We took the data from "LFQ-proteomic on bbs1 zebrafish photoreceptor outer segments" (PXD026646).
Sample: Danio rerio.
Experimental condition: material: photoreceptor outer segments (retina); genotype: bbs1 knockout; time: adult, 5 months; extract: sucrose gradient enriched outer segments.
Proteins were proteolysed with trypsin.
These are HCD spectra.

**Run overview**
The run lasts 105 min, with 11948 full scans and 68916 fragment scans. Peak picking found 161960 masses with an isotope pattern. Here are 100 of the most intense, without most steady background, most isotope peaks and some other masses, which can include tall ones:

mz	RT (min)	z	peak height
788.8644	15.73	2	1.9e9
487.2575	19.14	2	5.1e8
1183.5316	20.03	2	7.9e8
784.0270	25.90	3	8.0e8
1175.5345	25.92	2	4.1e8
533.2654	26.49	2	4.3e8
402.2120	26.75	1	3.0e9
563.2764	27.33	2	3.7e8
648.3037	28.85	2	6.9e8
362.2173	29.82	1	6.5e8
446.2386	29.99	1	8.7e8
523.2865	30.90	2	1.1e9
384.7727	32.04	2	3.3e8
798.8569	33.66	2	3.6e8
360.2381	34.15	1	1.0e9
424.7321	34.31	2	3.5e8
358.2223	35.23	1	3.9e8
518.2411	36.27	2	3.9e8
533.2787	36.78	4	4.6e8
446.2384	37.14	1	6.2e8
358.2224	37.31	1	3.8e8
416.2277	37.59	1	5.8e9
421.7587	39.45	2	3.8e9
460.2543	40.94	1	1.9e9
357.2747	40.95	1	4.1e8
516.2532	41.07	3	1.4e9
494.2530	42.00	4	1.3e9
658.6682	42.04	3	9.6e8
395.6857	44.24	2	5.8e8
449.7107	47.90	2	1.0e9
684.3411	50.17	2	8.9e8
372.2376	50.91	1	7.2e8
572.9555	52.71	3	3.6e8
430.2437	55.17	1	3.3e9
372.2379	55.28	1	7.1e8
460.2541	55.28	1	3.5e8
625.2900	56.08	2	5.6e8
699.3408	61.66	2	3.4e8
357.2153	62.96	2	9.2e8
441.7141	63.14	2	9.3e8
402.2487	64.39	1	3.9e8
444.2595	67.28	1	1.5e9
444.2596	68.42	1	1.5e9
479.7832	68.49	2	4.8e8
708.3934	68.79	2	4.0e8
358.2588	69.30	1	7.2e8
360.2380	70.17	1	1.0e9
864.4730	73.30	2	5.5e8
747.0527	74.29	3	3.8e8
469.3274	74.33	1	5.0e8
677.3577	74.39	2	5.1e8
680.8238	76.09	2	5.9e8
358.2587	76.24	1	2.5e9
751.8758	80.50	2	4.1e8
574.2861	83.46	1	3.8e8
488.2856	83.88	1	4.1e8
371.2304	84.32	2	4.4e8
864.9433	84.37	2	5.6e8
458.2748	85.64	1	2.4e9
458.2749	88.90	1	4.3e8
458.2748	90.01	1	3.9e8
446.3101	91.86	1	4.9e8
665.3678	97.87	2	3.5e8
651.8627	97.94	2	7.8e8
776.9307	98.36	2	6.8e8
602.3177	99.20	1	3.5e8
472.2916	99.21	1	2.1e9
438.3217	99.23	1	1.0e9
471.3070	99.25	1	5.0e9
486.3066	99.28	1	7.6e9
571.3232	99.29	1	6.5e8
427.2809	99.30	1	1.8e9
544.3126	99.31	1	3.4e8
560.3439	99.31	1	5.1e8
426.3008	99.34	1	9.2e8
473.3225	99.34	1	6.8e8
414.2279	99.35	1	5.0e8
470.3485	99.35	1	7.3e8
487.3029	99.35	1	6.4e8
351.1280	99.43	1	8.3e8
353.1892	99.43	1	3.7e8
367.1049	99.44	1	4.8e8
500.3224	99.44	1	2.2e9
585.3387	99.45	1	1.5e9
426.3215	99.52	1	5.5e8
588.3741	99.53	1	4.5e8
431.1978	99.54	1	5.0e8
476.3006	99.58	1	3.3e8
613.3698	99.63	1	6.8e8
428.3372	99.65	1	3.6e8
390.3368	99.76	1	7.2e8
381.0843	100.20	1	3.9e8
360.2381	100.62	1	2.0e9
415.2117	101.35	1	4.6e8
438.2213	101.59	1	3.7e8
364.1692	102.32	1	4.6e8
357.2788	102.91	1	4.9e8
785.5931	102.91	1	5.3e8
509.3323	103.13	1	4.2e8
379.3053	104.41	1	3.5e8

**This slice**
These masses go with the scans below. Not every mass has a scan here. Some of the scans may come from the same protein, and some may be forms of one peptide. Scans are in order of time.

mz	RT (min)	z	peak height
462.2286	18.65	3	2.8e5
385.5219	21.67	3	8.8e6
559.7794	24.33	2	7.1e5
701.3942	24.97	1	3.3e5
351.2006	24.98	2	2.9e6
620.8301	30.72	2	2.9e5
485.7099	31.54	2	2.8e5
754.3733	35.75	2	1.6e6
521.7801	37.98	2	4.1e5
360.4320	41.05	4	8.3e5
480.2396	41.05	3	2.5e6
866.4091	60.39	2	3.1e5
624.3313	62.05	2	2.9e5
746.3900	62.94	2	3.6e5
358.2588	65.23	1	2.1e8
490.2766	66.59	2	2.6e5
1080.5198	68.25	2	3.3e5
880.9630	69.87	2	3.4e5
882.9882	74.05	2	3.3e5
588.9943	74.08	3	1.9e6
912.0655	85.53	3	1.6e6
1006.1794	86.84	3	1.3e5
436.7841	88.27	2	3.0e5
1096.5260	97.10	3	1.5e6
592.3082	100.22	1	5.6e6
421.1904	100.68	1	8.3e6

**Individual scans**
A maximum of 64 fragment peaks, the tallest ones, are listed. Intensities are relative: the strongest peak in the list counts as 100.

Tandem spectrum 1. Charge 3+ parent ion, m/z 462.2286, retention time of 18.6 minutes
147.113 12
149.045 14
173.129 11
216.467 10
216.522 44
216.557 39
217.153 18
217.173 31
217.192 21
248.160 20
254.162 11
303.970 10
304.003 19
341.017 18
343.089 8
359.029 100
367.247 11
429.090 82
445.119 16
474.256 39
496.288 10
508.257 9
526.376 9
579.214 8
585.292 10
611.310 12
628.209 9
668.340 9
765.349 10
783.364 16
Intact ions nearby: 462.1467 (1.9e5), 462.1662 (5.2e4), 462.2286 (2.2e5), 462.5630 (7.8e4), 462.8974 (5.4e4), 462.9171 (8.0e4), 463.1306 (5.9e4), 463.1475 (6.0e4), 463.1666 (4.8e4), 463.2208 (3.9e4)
Candidates:
#1 RPLEDGDQPETK [secure]
From: Far upstream element-binding protein 1 isoform X1 (fubp1, A0AB32TXQ2)
Peaks accounted for: y4 = 474.256, y2 = 248.160, b7 = 783.364, b5 = 611.310, y1 = 147.113, b2 = 254.162, b3 = 367.247, b4 = 496.288, y5-NH3 = 585.292, b7-H2O = 765.349, b6 = 668.340

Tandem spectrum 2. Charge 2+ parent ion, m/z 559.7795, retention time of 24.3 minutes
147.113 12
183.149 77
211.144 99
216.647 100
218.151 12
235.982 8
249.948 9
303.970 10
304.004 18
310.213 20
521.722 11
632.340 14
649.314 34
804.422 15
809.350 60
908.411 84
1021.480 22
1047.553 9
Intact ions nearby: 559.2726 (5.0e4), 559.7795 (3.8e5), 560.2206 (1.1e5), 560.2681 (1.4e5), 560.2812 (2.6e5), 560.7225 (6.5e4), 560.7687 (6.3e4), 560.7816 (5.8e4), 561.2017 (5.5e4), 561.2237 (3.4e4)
Candidates:
#1 PLVC[Carbamidomethyl]GGTSEAK [secure]
From: a variant or close relative of Cystatin-B (cst14a.1, E7EYW5)
Peaks accounted for: b2 = 211.144, y9 = 908.411, a2 = 183.149, y8 = 809.350, y7 = 649.314, b3 = 310.213, y1 = 147.113, y2 = 218.151

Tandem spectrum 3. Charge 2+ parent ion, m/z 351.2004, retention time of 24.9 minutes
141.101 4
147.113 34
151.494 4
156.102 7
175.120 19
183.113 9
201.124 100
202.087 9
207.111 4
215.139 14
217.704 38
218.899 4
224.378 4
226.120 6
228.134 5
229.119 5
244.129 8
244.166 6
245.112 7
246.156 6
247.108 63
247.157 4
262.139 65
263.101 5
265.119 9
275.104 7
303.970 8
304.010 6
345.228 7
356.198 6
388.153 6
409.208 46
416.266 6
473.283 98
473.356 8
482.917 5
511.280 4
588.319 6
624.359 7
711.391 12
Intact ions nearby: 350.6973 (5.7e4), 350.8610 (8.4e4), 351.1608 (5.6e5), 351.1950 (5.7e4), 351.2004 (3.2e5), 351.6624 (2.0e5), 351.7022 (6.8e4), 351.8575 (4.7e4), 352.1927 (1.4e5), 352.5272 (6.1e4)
Candidates:
#1 DIGAVAR [probable]
From: Collapsin response mediator protein 5.1 (dpysl5a, Q52PJ7)
Peaks accounted for: a2 = 201.124, y5 = 473.283, y1 = 175.120, y3 = 345.228, y4 = 416.266, y2 = 246.156, int GAV = 228.134, b2 = 229.119

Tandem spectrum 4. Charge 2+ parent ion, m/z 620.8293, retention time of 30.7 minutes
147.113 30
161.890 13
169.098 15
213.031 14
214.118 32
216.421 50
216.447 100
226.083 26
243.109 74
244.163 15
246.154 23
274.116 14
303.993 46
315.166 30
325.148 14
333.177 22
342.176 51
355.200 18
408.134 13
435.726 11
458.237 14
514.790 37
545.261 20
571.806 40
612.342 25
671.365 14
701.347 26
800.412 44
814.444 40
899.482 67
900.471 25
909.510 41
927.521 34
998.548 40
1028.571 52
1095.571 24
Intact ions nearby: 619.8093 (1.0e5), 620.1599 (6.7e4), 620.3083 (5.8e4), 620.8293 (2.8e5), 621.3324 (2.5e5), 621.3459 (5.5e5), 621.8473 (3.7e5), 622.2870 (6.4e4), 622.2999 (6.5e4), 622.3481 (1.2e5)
Candidates:
#1 NQVVEVEAQPK [secure]
From: Sodium/potassium/calcium exchanger 2 isoform X1 (LOC571043, A0AC58G235)
Peaks accounted for: b2 = 243.109, y8 = 899.482, b3 = 342.176, y7 = 800.412, y9 = 998.548, y1 = 147.113, b2-NH3 = 226.083, y3-NH3 = 355.200, y2 = 244.163, b3-NH3 = 325.148, y6 = 671.365

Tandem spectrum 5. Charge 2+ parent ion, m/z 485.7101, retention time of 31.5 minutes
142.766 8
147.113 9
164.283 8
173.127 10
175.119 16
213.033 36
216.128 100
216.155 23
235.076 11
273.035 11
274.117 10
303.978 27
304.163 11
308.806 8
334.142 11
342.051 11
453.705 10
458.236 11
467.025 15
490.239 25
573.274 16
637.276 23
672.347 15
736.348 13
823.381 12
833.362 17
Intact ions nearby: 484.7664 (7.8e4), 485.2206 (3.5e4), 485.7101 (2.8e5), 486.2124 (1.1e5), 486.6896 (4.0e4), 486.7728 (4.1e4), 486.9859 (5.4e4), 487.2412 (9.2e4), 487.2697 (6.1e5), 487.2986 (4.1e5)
Candidates:
#1 M[Oxidation]SVM[Oxidation]WER [secure]
From: Collapsin response mediator protein 5.1 (dpysl5a, Q52PJ7)
Peaks accounted for: y3 = 490.239, y4 = 637.276, y1 = 175.119, y5-CH4SO = 672.347, y5 = 736.348, y6 = 823.381, y2 = 304.163, b3 = 334.142, b2 = 235.076

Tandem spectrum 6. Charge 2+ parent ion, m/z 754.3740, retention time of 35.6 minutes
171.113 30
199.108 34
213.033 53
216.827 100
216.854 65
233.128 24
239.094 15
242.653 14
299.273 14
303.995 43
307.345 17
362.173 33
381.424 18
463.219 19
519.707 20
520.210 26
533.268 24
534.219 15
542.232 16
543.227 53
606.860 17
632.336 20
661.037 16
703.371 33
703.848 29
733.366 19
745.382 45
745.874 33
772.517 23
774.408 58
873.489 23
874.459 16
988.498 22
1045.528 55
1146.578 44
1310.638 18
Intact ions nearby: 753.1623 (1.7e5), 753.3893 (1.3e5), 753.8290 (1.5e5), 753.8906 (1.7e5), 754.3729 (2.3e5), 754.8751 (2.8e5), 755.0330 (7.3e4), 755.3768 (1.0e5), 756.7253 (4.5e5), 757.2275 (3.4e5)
Candidates:
#1 TPYTGDVAAVQNSGK [secure]
From: Collapsin response mediator protein 5.1 (dpysl5a, Q52PJ7)
Peaks accounted for: y8 = 774.408, y11 = 1045.528, y12 = 1146.578, b2 = 199.108, b3 = 362.173, y7 = 703.371, a2 = 171.113, y14 2+ = 703.848, y5 = 533.268, y9 = 873.489, y10 = 988.498, y6 = 632.336, b4 = 463.219, int PYTGD = 534.219

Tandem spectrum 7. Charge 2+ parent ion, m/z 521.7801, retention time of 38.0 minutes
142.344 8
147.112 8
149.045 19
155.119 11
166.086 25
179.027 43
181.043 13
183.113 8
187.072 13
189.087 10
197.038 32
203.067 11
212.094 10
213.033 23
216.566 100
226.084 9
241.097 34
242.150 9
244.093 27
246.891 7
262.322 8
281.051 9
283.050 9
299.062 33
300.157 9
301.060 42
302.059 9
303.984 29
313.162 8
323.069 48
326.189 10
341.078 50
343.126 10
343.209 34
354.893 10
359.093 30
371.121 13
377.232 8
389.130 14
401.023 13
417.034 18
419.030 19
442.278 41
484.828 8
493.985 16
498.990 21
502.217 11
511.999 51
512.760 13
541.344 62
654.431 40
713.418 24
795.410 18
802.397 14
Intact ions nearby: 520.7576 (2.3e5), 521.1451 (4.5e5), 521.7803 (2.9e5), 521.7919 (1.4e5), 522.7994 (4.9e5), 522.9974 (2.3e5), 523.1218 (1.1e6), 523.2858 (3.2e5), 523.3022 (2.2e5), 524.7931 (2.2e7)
Candidates:
#1 SDGELVVPAR [secure]
From: Methylmalonic aciduria type A protein, mitochondrial isoform X1 (mmaa, A0ACD6B6Q8)
Peaks accounted for: y5 = 541.344, y4 = 442.278, y6 = 654.431, y3 = 343.209, b4 = 389.130, b4-H2O = 371.121, b2 = 203.067, b5 = 502.217

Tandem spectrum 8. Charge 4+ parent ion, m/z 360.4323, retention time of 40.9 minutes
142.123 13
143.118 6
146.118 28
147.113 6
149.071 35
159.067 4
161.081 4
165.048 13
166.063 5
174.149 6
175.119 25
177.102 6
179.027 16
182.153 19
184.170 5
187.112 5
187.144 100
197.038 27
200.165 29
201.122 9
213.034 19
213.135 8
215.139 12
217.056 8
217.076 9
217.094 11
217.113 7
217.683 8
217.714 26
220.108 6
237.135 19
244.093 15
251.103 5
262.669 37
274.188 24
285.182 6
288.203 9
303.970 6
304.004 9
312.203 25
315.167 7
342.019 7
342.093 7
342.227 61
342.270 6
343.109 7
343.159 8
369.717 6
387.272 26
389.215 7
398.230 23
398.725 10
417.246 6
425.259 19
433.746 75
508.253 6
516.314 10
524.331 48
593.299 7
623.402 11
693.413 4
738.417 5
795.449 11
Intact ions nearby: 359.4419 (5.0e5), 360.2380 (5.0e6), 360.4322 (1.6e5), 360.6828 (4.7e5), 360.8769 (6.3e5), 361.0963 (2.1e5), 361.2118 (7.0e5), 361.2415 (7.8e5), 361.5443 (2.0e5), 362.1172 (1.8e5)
Candidates:
#1 VHVGDEDYVHLR [secure]
From: Cystatin-B (cst14a.1, E7EYW5)
Peaks accounted for: y4 = 524.331, y4 2+ = 262.669, y1 = 175.119, y3 = 425.259, b2 = 237.135, y2 = 288.203, y3 2+ = 213.135, b5 = 508.253

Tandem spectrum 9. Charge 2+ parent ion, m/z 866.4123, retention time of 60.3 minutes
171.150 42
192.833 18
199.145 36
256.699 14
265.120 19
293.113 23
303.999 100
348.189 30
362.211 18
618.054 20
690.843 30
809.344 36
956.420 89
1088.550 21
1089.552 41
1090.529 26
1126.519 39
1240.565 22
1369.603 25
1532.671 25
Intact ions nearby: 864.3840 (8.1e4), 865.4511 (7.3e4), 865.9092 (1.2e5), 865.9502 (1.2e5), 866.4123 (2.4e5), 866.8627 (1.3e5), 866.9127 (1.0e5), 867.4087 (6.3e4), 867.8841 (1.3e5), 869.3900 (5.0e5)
Candidates:
#1 VVYENGIFTC[Carbamidomethyl]AEGSGK via the M+1 peak [probable]
From: Collapsin response mediator protein 5.1 (dpysl5a, Q52PJ7)
Peaks accounted for: y9 = 956.420, a2 = 171.150, y11 = 1126.519, y8 = 809.344, b2 = 199.145, y4 = 348.189, y14 = 1532.671, y13 = 1369.603, int YE = 293.113, y12 = 1240.565, int YE-CO = 265.120, b3 = 362.211

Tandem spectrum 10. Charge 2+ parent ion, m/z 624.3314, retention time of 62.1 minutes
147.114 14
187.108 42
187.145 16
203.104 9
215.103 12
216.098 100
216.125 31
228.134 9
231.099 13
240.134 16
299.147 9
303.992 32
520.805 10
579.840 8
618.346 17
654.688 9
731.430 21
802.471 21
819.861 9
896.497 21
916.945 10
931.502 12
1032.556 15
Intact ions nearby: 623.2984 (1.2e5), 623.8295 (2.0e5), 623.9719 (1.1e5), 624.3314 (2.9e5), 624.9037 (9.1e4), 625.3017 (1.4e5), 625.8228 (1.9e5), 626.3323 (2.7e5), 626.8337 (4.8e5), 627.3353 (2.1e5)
Candidates:
#1 DVTEALTEIQK via the M+1 peak [secure]
From: Bifunctional epoxide hydrolase 2 (ephx2, Q5PRC6)
Peaks accounted for: a2 = 187.108, y6 = 731.430, y7 = 802.471, y5 = 618.346, y9 = 1032.556, y1 = 147.114, b2 = 215.103, y8 = 931.502

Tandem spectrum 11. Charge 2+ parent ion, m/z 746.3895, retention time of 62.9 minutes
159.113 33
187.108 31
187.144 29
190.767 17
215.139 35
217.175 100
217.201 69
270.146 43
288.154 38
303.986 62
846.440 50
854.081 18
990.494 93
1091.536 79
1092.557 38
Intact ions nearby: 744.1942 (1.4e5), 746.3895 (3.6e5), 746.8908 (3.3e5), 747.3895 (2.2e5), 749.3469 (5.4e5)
Candidates:
#1 SVTLTGSPDAIMTAK [probable]
From: Far upstream element-binding protein 1 isoform X1 (fubp1, A0AB32TXQ2)
Peaks accounted for: y10 = 990.494, y11 = 1091.536, y8 = 846.440, b3-H2O = 270.146, b3 = 288.154, int TL = 215.139, a2 = 159.113, b2 = 187.108, int TL-CO = 187.144

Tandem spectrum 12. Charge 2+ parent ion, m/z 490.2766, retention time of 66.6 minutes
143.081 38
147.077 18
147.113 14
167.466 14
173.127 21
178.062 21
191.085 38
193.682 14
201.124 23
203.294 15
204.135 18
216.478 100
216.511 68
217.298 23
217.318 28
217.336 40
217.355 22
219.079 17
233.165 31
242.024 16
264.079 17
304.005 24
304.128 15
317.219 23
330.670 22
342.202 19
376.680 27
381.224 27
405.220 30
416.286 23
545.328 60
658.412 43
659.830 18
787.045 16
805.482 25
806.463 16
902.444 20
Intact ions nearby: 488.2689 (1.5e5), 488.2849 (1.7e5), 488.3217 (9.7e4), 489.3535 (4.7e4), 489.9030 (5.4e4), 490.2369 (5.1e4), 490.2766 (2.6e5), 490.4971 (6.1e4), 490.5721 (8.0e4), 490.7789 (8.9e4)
Candidates:
#1 SSFIEVIGK [secure]
From: Methylmalonic aciduria type A protein, mitochondrial isoform X1 (mmaa, A0ACD6B6Q8)
Peaks accounted for: y5 = 545.328, y6 = 658.412, y7 = 805.482, y4 = 416.286, y3 = 317.219, int IEV = 342.202, y2 = 204.135, a2 = 147.077, b3-H2O = 304.128, y1 = 147.113

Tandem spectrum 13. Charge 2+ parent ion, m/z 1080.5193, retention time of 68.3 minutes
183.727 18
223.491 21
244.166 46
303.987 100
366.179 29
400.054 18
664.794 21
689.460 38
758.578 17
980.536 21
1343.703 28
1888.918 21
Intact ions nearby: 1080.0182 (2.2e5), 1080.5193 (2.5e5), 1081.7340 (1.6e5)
Candidates:
#1 DLHESSFSLSGAQIDDNVPK via the M+1 peak [uncertain]
From: Collapsin response mediator protein 5.1 (dpysl5a, Q52PJ7), if the peptide is right
Peaks accounted for: y2 = 244.166, b3 = 366.179, y13 = 1343.703

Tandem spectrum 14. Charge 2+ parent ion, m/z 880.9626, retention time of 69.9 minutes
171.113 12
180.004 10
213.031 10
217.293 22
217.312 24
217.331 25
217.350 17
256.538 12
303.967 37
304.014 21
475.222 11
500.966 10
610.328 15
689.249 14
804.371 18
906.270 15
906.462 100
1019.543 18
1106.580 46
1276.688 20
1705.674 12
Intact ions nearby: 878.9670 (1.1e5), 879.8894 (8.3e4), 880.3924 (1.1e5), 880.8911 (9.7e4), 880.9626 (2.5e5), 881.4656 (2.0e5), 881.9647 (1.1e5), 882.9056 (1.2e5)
Candidates:
#1 VAADQGLSLPAQFSTQK [probable]
From: Bifunctional epoxide hydrolase 2 (ephx2, Q5PRC6)
Peaks accounted for: y8 = 906.462, y10 = 1106.580, y12 = 1276.688, y9 = 1019.543, y5 = 610.328, b2 = 171.113

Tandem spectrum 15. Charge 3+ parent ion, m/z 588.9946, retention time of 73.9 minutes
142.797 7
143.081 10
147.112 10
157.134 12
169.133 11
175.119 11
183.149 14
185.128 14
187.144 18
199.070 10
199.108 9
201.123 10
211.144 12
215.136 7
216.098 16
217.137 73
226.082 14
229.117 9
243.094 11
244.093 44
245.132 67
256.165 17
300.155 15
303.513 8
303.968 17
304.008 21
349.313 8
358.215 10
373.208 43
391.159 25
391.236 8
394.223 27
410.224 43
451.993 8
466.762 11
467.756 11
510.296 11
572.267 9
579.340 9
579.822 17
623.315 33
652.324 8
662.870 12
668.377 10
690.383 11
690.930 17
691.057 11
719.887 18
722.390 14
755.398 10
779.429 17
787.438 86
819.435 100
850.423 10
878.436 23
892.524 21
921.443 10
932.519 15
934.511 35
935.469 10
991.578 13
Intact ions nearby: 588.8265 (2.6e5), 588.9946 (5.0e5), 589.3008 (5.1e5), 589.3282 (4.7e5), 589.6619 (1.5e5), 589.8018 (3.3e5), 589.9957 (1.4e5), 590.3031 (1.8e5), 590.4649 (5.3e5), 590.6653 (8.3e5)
Candidates:
#1 AALAGGTTMVIGHVLPEK [probable]
From: Collapsin response mediator protein 5.1 (dpysl5a, Q52PJ7)
Peaks accounted for: y3 = 373.208, y8 = 892.524, y14 2+ = 719.887, b3 = 256.165, y7 = 779.429, y9 = 991.578, y12 2+ = 662.870, b2 = 143.081, y1 = 147.112, y15 2+ = 755.398

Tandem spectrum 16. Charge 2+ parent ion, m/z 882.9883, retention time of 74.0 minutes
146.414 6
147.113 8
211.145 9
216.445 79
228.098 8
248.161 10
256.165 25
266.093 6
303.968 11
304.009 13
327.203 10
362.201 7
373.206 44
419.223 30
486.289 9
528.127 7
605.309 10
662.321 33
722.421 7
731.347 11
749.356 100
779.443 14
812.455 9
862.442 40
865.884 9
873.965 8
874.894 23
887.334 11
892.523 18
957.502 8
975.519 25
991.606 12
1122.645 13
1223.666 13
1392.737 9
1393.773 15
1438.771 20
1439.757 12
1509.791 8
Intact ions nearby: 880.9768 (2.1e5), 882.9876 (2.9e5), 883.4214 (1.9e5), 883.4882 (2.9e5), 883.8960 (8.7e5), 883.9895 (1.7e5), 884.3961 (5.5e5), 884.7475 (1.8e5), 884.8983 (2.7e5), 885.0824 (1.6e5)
The same neutral mass as scan 15, in a different charge state and at about the same time. The peaks in common include that scan's b3, y1, y3, y7 and y8.
Candidates:
#1 AALAGGTTMVIGHVLPEK [secure]
From: Collapsin response mediator protein 5.1 (dpysl5a, Q52PJ7)
Peaks accounted for: y3 = 373.206, b3 = 256.165, y14 = 1438.771, y8 = 892.523, y7 = 779.443, y11 = 1223.666, y10 = 1122.645, y9 = 991.606, b4 = 327.203, y4 = 486.289, y1 = 147.113, y15 = 1509.791, p-H2O 2+ = 873.965, y6 = 722.421

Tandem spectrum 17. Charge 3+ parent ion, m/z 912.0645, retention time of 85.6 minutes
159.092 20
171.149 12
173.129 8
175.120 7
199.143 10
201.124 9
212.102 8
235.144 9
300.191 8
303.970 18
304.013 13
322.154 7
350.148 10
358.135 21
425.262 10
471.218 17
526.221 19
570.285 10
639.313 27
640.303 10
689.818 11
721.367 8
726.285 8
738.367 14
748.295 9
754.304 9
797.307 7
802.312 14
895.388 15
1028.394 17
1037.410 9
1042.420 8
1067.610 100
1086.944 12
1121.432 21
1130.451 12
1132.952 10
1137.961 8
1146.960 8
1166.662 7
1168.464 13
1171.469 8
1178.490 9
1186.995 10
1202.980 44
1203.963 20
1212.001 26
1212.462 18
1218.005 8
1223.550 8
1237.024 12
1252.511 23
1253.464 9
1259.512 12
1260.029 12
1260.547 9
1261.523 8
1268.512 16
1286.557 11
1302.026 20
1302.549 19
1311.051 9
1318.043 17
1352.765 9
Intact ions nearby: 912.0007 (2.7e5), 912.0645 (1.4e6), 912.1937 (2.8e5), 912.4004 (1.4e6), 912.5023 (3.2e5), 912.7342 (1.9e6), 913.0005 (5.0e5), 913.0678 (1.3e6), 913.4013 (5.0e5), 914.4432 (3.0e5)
Candidates: unknown

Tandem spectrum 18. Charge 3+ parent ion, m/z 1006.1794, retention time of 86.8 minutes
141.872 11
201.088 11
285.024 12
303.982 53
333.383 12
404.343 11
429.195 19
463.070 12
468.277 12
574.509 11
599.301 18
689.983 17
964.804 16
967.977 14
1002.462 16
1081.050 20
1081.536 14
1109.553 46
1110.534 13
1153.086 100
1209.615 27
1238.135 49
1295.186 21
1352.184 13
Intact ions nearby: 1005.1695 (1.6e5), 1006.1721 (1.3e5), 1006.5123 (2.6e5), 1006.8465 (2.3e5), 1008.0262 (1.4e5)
Candidates:
#1 EALDLGISGPEGIEISRPEELEAEAVHR [probable]
From: Collapsin response mediator protein 5.1 (dpysl5a, Q52PJ7)
Peaks accounted for: y21 2+ = 1153.086, y23 2+ = 1238.135, y20 2+ = 1109.553, y22 2+ = 1209.615, y19 2+ = 1081.050, b4 = 429.195, b6 = 599.301, y25 2+ = 1352.184, b2 = 201.088

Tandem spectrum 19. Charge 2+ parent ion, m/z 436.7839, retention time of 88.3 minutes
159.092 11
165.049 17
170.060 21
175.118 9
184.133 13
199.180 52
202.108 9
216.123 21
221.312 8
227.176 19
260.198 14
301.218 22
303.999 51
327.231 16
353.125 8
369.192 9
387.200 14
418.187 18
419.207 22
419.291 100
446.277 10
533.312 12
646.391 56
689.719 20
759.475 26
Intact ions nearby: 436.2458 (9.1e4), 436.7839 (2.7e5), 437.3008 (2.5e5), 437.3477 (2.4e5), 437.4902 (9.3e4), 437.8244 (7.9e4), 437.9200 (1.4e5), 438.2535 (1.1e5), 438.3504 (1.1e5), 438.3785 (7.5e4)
Candidates:
#1 ILISWLK [secure]
From: Bifunctional epoxide hydrolase 2 (ephx2, Q5PRC6)
Peaks accounted for: y5 = 646.391, a2 = 199.180, y6 = 759.475, b2 = 227.176, y2 = 260.198, y4 = 533.312, W immonium = 159.092, y3 = 446.277

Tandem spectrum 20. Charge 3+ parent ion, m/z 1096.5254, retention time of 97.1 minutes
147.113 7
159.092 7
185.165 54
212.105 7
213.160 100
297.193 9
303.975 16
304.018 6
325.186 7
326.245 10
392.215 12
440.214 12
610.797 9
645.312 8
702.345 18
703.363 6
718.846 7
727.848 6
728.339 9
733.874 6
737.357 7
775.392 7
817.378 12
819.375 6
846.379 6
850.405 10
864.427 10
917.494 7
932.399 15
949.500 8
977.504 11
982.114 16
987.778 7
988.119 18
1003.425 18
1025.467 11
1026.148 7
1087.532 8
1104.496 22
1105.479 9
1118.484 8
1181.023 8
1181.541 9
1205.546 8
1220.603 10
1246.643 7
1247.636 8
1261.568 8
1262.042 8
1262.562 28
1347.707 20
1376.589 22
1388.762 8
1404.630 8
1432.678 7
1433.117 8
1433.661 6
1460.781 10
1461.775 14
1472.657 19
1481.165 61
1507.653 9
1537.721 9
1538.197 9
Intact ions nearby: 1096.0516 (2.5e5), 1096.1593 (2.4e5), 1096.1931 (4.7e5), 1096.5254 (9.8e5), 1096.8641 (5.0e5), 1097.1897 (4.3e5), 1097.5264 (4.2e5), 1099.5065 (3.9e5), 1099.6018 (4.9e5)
Candidates:
#1 LVLPGGIDTSVHLNESFMNGTTADDFYSGTK via the M+1 peak [probable]
From: Collapsin response mediator protein 5.1 (dpysl5a, Q52PJ7)
Peaks accounted for: b2 = 213.160, y28 2+ = 1481.165, a2 = 185.165, y12 = 1262.562, y10 = 1104.496, y13 = 1376.589, y28-NH3 2+ = 1472.657, y28 3+ isotope = 988.119, y6 = 702.345, y9 = 1003.425, y8 = 932.399, y4 = 392.215, int PGGID = 440.214, y7 = 817.378, b3 = 326.245, y29 2+ = 1537.721, y14 = 1507.653, y23 2+ = 1261.568, y11 = 1205.546, y28 3+ = 987.778, int PGG = 212.105, int LPGG = 325.186, y1 = 147.113

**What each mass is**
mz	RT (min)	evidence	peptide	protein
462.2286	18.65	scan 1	RPLEDGDQPETK	fubp1
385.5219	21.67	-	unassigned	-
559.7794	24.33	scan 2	PLVC[Carbamidomethyl]GGTSEAK	a variant or close relative of cst14a.1
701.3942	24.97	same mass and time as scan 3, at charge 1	DIGAVAR	dpysl5a
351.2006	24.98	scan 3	DIGAVAR	dpysl5a
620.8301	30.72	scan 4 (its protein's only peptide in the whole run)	NQVVEVEAQPK	Sodium/potassium/calcium exchanger 2 isoform X1 (A0AC58G235) (rests on one peptide)
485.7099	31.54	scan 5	M[Oxidation]SVM[Oxidation]WER	dpysl5a
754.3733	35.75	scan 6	TPYTGDVAAVQNSGK	dpysl5a
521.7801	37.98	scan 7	SDGELVVPAR	mmaa
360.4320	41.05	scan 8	VHVGDEDYVHLR	cst14a.1
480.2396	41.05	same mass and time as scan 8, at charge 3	VHVGDEDYVHLR	cst14a.1
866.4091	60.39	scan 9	VVYENGIFTC[Carbamidomethyl]AEGSGK via the M+1 peak	dpysl5a
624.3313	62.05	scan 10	DVTEALTEIQK via the M+1 peak	ephx2
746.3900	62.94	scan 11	SVTLTGSPDAIMTAK	fubp1
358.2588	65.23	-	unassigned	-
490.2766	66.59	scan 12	SSFIEVIGK	mmaa
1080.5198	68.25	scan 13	DLHESSFSLSGAQIDDNVPK via the M+1 peak (uncertain)	dpysl5a, if the peptide is right
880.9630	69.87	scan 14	VAADQGLSLPAQFSTQK	ephx2
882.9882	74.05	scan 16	AALAGGTTMVIGHVLPEK	dpysl5a
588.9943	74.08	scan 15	AALAGGTTMVIGHVLPEK	dpysl5a
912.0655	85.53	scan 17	unassigned	-
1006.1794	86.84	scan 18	EALDLGISGPEGIEISRPEELEAEAVHR	dpysl5a
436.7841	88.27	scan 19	ILISWLK	ephx2
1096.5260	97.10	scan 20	LVLPGGIDTSVHLNESFMNGTTADDFYSGTK via the M+1 peak	dpysl5a
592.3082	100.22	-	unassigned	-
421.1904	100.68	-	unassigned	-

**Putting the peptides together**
- Scans 1 and 11: 2 peptides of Far upstream element-binding protein 1 isoform X1 (fubp1, A0AB32TXQ2). These scans cover residues 57-68 and 136-150 of its 670 residues.
- Scans 2 and 8: 2 peptides of Cystatin-B (cst14a.1, E7EYW5) or of its close relatives.
- Scans 3, 5, 6, 9, 15, 16, 18 and 20: 7 peptides of Collapsin response mediator protein 5.1 (dpysl5a, Q52PJ7). These scans cover residues 57-105, 183-189, 204-231, 355-361, 445-460 and 490-504 of its 564 residues. Scan 13 may belong here too.
- Scans 7 and 12: 2 peptides of Methylmalonic aciduria type A protein, mitochondrial isoform X1 (mmaa, A0ACD6B6Q8). These scans cover residues 142-150 and 276-285 of its 403 residues.
- Scans 10, 14 and 19: 3 peptides of Bifunctional epoxide hydrolase 2 (ephx2, Q5PRC6). These scans cover residues 73-89, 203-213 and 537-543 of its 557 residues.